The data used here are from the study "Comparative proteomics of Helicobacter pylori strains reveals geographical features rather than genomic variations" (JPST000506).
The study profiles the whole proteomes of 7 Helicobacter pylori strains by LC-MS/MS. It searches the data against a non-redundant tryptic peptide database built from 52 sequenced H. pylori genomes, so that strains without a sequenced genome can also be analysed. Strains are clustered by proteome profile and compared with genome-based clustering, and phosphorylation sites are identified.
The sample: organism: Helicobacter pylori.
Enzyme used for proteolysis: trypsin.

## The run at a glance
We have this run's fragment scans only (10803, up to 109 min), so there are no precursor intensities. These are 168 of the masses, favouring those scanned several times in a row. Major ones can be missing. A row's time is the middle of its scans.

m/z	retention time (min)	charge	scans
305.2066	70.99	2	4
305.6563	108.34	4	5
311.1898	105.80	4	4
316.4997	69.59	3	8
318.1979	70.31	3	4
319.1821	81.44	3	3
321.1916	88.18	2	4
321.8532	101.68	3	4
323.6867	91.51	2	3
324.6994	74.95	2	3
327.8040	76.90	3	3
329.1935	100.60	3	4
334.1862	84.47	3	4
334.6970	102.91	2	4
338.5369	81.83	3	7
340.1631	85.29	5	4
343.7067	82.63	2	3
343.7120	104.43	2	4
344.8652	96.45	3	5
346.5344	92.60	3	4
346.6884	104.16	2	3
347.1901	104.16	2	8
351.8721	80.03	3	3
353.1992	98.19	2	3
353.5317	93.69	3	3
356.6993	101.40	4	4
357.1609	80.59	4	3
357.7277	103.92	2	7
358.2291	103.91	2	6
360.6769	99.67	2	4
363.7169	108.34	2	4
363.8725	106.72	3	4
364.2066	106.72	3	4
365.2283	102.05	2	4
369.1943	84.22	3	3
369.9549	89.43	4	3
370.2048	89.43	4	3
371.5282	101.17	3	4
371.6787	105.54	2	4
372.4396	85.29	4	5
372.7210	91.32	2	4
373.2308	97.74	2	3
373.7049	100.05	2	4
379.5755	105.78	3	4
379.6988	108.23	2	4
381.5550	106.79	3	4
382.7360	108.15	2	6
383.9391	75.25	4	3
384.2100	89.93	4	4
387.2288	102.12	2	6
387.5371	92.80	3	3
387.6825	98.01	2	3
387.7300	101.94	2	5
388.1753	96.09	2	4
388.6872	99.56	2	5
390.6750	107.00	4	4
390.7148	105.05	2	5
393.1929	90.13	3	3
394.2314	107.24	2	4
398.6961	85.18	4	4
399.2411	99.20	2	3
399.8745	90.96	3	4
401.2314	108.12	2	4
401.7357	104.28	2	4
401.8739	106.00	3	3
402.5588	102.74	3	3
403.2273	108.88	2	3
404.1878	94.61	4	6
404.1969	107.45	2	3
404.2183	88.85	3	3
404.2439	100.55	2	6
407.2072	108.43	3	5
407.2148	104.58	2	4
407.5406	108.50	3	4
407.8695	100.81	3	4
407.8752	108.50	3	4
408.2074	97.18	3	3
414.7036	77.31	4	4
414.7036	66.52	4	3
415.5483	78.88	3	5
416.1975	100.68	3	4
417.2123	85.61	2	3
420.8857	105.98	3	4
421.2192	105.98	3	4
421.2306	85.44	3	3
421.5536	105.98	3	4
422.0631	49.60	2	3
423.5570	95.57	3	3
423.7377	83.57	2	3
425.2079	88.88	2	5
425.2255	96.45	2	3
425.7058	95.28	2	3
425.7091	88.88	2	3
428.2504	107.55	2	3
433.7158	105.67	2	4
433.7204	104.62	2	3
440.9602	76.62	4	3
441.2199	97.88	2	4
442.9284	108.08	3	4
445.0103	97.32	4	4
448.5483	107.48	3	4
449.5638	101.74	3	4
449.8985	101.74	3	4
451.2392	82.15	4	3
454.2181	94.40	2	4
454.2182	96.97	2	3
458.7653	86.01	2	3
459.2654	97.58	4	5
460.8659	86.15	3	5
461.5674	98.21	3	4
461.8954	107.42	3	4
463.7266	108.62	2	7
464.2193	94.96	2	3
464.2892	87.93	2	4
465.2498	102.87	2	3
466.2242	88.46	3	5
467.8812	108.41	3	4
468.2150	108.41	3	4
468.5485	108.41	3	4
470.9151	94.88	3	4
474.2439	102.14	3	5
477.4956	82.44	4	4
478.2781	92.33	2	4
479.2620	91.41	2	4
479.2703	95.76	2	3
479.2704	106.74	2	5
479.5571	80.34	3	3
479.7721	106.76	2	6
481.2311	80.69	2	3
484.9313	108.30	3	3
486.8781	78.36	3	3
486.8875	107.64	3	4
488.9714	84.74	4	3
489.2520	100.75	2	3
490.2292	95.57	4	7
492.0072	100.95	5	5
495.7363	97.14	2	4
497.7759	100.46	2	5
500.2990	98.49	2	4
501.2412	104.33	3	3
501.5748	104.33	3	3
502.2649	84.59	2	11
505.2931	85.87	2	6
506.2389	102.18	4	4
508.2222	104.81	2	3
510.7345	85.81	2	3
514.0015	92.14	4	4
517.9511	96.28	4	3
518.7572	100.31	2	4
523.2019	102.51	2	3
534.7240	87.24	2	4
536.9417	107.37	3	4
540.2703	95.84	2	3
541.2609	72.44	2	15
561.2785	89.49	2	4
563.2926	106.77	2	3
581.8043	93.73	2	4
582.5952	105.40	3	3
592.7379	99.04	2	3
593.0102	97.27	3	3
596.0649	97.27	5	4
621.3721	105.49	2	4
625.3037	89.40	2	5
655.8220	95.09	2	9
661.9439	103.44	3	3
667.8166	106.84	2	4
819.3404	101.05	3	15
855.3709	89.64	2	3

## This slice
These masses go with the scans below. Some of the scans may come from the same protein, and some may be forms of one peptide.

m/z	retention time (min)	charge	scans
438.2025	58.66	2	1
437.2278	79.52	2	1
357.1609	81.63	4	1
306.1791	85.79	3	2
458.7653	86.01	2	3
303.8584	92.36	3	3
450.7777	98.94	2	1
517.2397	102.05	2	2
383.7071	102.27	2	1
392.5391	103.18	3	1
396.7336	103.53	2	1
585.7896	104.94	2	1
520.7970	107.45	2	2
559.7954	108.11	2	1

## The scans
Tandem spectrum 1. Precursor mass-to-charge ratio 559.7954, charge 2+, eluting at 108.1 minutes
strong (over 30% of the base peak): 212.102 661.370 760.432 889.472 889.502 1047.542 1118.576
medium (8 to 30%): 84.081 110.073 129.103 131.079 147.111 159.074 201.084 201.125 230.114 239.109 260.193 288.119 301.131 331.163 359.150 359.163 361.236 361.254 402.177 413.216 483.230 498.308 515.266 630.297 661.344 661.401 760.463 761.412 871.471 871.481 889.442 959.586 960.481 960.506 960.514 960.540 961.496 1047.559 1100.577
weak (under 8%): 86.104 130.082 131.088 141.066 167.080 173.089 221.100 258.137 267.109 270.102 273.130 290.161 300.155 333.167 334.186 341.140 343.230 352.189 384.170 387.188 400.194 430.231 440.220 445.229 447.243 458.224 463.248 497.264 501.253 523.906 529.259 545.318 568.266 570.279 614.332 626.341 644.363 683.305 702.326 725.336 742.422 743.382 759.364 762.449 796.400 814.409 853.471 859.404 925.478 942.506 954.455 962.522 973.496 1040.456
Fragment assignments: precursor (1118.576), y5 (661.370), y6 (760.432), y7 (889.472), y9 (1047.542), b3-H2O (212.102), y4 (498.308), y8 (960.514), b4 (359.150), y2 (260.193), b2 (159.074), y9-H2O++ (515.266), y1-H2O (129.103), y7-H2O (871.471), immonium H (110.073), SAE internal (288.119), YHT internal (402.177), immonium K-NH3 (84.081), y1 (147.111), a2 (131.079), b3 (230.114), a5 (430.231), AEV internal (300.155), b4-H2O (341.140), VYH internal (400.194), b2-H2O (141.066), b5 (458.224), y3-H2O (343.230), SAEV internal (387.188), b8 (859.404), y6-H2O (742.422), b5-H2O (440.220), b9-H2O (954.455), y8-H2O (942.506)
Putative peptide: ASAEVYHTLK (prob. 99%)

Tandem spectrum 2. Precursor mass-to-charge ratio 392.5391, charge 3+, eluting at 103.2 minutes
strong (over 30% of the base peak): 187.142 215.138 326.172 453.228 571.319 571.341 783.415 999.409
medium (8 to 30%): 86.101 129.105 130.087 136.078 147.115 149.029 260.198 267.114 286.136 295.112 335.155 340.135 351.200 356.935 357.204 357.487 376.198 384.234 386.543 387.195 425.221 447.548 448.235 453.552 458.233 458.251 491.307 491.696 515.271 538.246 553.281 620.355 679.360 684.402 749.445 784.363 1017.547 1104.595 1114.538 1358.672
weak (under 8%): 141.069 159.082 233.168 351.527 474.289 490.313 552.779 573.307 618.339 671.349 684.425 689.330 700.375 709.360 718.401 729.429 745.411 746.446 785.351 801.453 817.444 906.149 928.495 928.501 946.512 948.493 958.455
Fragment assignments: y8 (1017.547), y9 (1104.595), b5 (458.233), y2 (260.198), immonium Y (136.078), y1 (147.115), precursor-H2O+++ (386.543), y1-H2O (129.105), y1-NH3 (130.087), y7-H2O (928.495), y9++ (552.779), y5 (718.401), b2-H2O (141.069), y7 (946.512), y6 (817.444), y5-H2O (700.375)
Putative peptide: ASAEVYH[Carbamidomethyl]TLK (prob. 40%); else another sequence or form (prob. 60%)

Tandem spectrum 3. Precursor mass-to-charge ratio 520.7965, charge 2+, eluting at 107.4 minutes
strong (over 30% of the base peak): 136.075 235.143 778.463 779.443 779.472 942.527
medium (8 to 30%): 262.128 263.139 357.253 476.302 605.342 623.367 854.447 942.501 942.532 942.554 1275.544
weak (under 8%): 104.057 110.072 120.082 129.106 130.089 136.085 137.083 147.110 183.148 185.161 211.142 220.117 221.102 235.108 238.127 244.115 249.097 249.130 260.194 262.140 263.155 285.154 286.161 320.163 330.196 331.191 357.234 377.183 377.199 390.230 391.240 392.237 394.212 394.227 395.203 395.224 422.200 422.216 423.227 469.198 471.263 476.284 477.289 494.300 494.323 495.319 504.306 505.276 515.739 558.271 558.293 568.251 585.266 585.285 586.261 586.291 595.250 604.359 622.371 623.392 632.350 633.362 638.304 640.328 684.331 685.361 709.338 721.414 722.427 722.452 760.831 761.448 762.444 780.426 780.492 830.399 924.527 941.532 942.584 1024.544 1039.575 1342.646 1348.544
Fragment assignments: a2 (235.143), y7 (778.463), immonium Y (136.075), y3 (357.253), b2 (263.139), y5-NH3 (605.342), y4-H2O (476.302), GVQH internal (422.216), y4 (494.300), b3 (320.163), y5 (622.371), y4-NH3 (477.289), y2 (260.194), y8 (941.532), immonium H (110.072), y1 (147.110), y8++ (471.263)
Putative peptide: VYGVQHPIK (prob. 99%)

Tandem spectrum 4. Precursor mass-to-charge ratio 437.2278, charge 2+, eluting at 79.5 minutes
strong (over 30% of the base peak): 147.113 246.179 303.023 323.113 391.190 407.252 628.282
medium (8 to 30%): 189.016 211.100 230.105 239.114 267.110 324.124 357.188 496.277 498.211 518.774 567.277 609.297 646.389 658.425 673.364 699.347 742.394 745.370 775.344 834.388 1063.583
Fragment assignments: no ion series assigned
Putative peptide: unassigned

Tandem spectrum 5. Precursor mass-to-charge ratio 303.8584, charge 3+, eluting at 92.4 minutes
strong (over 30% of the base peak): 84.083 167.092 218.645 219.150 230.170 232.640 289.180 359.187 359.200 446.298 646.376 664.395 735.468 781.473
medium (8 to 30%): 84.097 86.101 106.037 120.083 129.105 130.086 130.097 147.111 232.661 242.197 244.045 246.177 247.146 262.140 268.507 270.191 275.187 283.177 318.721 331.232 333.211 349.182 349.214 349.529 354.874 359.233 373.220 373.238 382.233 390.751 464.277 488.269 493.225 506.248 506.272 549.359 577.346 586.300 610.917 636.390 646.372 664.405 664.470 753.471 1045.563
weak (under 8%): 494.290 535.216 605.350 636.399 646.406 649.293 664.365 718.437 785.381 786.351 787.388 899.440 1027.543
Fragment assignments: b3++ (232.640), b5 (664.395), b5-H2O (646.376), y4 (446.298), b4++ (289.180), y3 (333.211), b2 (270.191), y1-NH3 (130.086), y1 (147.111), a5 (636.390), y2 (246.177), b3 (464.277), a2 (242.197), b6++ (382.233), a4 (549.359), y6 (753.471), b4 (577.346)
Putative peptide: RLH[Carbamidomethyl]LSVK (prob. 85%); else another sequence or form (prob. 15%)

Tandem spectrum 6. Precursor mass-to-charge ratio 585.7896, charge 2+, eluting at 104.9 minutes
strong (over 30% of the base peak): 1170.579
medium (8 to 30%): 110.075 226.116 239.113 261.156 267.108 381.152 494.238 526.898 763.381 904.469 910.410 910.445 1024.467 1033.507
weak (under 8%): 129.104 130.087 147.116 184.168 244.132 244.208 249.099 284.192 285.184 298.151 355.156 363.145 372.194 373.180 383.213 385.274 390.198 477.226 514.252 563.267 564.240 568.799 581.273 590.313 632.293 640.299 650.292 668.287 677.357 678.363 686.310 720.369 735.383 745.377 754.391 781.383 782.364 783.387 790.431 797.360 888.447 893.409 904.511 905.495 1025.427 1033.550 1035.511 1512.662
Fragment assignments: precursor (1170.579), b2 (267.108), y2 (261.156), b4 (494.238), y9 (1033.507), b9 (1024.467), b8 (910.410), a2 (239.113), b7-H2O (763.381), y8 (904.469), b3 (381.152), y3-H2O (372.194), y3 (390.198), b5 (581.273), y1-H2O (129.104), b2-H2O (249.099), b6 (668.287), y2-NH3 (244.132), b6-H2O (650.292), b5-H2O (563.267), y5 (590.313), y7 (790.431), y6 (677.357), b5-NH3 (564.240), y1-NH3 (130.087), b3-H2O (363.145), b8-NH3 (893.409), b7 (781.383)
Putative peptide: HENISSLENK (prob. 99%)

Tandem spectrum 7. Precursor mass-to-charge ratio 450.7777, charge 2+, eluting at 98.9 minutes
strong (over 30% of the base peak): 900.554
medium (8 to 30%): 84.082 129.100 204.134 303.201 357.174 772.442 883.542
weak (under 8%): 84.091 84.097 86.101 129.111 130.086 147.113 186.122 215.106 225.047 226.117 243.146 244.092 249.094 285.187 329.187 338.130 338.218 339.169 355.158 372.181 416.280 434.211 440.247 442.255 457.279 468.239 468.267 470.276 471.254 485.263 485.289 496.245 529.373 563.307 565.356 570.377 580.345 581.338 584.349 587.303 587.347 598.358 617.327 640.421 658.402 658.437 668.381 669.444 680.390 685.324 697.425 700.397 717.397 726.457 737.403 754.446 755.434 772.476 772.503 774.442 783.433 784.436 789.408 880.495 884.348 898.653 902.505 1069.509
Fragment assignments: precursor (900.554), y7 (772.442), y2 (204.134), NEL internal (357.174), y3 (303.201), immonium K-NH3 (84.082), b6 (697.425), b5 (598.358), y4 (416.280), y2-H2O (186.122), b7 (754.446), b5-NH3 (581.338), b4 (485.263), y6 (658.402), b3-NH3 (355.158), b4-NH3 (468.239), y1 (147.113), y5 (529.373), b2-NH3 (226.117), b3 (372.181), y7-NH3 (755.434), b2 (243.146), y1-NH3 (130.086), a4 (457.279), NEL-H2O internal (339.169), b5-H2O (580.345), b6-NH3 (680.390)
Putative peptide: KNELIVGK (prob. 99%)

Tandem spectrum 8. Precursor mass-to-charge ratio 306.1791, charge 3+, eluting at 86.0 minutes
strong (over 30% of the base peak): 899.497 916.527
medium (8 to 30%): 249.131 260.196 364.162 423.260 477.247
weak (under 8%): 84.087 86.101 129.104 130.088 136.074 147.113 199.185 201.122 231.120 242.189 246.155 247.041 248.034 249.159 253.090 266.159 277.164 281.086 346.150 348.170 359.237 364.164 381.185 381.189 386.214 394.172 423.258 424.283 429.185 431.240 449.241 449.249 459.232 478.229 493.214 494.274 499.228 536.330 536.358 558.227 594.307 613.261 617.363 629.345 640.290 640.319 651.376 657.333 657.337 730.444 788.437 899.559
Fragment assignments: precursor (916.527), y3 (423.260), b3-NH3 (364.162), b4-NH3 (477.247), b2-NH3 (249.131), y2 (260.196), immonium Y (136.074), y1 (147.113), b3 (381.189), y1-H2O (129.104), y1-NH3 (130.088), b4 (494.274), b5-NH3 (640.319), a5 (629.345), y2-H2O (242.189), y5 (651.376), y6 (788.437), b5 (657.337), b2 (266.159)
Putative peptide: KHDLYIK (prob. 99%)

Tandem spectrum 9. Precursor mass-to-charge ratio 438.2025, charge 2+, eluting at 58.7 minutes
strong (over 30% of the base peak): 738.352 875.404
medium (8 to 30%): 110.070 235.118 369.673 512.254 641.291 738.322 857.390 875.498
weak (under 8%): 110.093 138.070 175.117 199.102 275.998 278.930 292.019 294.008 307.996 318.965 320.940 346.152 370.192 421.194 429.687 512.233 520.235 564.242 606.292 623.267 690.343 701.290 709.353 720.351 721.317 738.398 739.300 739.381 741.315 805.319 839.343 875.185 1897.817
Fragment assignments: precursor (875.404), y6 (738.352), y5 (641.291), y4 (512.254), immonium H (110.070), b2 (235.118), y6++ (369.673), b3-H2O (346.152), y5-H2O (623.267), y1 (175.117), precursor-NH3++ (429.687), b6 (701.290), y6-NH3 (721.317)
Putative peptide: HPESSYR (prob. 95%)

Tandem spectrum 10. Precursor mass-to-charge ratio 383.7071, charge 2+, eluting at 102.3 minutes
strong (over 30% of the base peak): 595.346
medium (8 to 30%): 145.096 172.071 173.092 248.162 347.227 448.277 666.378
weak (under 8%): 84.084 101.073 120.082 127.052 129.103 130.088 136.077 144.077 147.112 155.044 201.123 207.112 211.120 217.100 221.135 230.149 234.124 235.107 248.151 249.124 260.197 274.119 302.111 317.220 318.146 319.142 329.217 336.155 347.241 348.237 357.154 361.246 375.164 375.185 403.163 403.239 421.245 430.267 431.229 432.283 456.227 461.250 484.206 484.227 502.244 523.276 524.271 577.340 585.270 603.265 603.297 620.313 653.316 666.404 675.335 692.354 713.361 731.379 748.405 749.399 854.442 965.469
Fragment assignments: y5 (595.346), y4 (448.277), y3 (347.227), y2 (248.162), b2 (172.071), y1 (147.112), b4-NH3 (403.163), y5-H2O (577.340), b2-NH3 (155.044), immonium F (120.082), y2-H2O (230.149), y6-NH3 (692.354), y1-H2O (129.103), b3-NH3 (302.111), TV internal (201.123), b6-NH3 (603.265), y1-NH3 (130.088), b3 (319.142), y3-H2O (329.217), FT internal (249.124), b6 (620.313), y4-H2O (430.267), a2 (144.077)
Putative peptide: GNFTVTK (prob. 99%)

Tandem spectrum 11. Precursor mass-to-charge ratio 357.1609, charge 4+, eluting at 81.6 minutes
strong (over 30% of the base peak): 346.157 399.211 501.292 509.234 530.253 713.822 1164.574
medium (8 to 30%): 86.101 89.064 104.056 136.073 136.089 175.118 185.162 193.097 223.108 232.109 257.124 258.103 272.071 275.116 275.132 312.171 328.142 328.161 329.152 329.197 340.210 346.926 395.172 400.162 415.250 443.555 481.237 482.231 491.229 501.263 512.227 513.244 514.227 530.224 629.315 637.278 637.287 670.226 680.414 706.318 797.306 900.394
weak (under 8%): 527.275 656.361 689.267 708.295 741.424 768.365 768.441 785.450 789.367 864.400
Fragment assignments: y3 (399.211), y4 (530.253), b4 (509.234), b3 (346.157), y7-NH3 (900.394), immonium Y (136.073), y2 (312.171), b6 (797.306), b5 (637.287), y1 (175.118), y4-H2O (512.227), y6++ (395.172), y5 (629.315)
Putative peptide: HHAYQC[Carbamidomethyl]VMSHR (prob. 99%)

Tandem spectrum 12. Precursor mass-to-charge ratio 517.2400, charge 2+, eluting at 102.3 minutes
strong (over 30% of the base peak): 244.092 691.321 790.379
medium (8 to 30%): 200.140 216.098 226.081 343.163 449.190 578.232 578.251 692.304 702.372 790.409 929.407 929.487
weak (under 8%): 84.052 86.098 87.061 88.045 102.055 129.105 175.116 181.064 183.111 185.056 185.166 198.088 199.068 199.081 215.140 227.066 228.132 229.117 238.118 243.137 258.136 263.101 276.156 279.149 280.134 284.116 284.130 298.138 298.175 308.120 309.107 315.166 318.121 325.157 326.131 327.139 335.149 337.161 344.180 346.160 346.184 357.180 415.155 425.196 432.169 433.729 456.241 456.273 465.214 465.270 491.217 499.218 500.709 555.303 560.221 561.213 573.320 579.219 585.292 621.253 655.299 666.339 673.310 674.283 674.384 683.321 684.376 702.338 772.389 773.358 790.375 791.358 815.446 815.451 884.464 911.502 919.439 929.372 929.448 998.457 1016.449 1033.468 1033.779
Fragment assignments: y5 (691.321), y6 (790.379), b2 (244.092), y4 (578.232), b3 (343.163), a2 (216.098), y3 (449.190), b2-H2O (226.081), y1 (175.116), y3-NH3 (432.169), y6-NH3 (773.358), y2 (335.149), precursor (1033.468), b2-NH3 (227.066), y2-NH3 (318.121), b3-NH3 (326.131), b4 (456.241), y4-NH3 (561.213), a3 (315.166), immonium L/I (86.098), y4-H2O (560.221), y5-NH3 (674.283), y5-H2O (673.310), immonium E (102.055), b5 (585.292), y5-H2O++ (337.161), y7 (919.439), EV internal (229.117), y5++ (346.160), y6-H2O (772.389)
Putative peptide: NEVLENC[Carbamidomethyl]R (prob. 99%)

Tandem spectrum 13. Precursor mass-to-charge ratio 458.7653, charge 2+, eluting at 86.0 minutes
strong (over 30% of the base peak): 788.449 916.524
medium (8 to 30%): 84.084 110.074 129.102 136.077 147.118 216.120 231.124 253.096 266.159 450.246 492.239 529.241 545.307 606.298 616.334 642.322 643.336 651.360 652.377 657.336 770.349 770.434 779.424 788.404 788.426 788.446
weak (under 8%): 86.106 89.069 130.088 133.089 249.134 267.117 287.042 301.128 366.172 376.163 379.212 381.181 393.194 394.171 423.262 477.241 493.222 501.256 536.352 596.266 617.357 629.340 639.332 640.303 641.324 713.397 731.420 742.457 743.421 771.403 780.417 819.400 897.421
The same neutral mass as scan 8, at another charge and at about the same time. Shared peaks include that scan's b2, b3, b5, y3, y5 and y6.
Fragment assignments: precursor (916.524), y6 (788.426), y1-H2O (129.102), precursor-NH3++ (450.246), b2 (266.159), HDLY internal (529.241), y5 (651.360), immonium H (110.074), b6 (770.434), immonium Y (136.077), b5 (657.336), b5-H2O (639.332), y4 (536.352), b3 (381.181), y1-NH3 (130.088), b2-NH3 (249.134), y3 (423.262), b5-NH3 (640.303), b4-NH3 (477.241), a5 (629.340), y6-NH3 (771.403)
Putative peptide: KHDLYIK (prob. 99%)

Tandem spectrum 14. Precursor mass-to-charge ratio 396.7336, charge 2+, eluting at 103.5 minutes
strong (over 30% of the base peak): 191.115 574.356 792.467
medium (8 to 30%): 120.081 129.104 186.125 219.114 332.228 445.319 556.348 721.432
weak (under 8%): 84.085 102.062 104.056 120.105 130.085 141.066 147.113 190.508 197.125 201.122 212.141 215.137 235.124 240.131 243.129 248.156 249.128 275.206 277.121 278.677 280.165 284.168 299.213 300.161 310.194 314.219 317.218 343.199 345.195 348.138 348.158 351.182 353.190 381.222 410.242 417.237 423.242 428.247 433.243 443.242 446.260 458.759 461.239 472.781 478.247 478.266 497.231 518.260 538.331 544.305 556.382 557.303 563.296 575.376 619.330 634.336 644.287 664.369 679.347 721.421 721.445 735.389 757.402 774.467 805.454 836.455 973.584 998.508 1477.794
Fragment assignments: precursor (792.467), y5 (574.356), a2 (191.115), y4 (445.319), b2 (219.114), y5-H2O (556.348), y3 (332.228), immonium F (120.081), GK internal (186.125), y1-H2O (129.104), y6 (721.421), b3 (348.158), EIGK internal (428.247), y1 (147.113), FE internal (277.121), y2 (275.206), y5-H2O++ (278.677), y1-NH3 (130.085), a4 (433.243), b4 (461.239), b5 (518.260), y3-H2O (314.219)
Putative peptide: AFEIGKK (prob. 99%)

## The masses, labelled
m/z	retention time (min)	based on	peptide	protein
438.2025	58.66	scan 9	HPESSYR	dnaJ
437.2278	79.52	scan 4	unknown	-
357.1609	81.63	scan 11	HHAYQC[Carbamidomethyl]VMSHR	eno
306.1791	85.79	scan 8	KHDLYIK	mnmA
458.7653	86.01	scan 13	KHDLYIK	mnmA
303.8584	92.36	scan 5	RLH[Carbamidomethyl]LSVK	ndk
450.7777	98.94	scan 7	KNELIVGK	mnmA
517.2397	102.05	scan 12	NEVLENC[Carbamidomethyl]R	amiE
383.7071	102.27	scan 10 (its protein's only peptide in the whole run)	GNFTVTK	Flagellar motor protein (A0A024C633) (rests on one peptide)
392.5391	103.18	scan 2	ASAEVYH[Carbamidomethyl]TLK (only a guess)	eno, if the peptide is right
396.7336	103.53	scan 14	AFEIGKK	2-oxoglutarate-acceptor oxidoreductase subunitOorC (A0AAD1DCR5)
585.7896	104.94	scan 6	HENISSLENK	Uncharacterized protein (A0A1A9HA58)
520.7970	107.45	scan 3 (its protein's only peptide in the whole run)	VYGVQHPIK	nrdB (rests on one peptide)
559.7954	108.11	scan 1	ASAEVYHTLK	eno

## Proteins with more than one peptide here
- Scans 1 and 11: 2 peptides of Enolase (eno, P48285). These scans cover residues 181-190 and 357-367 of its 426 residues. Scan 2 may belong here too.
- Scans 7, 8 and 13: 2 peptides of tRNA-specific 2-thiouridylase MnmA (mnmA, Q9ZJQ0). These scans cover residues 40-46 and 256-263 of its 342 residues.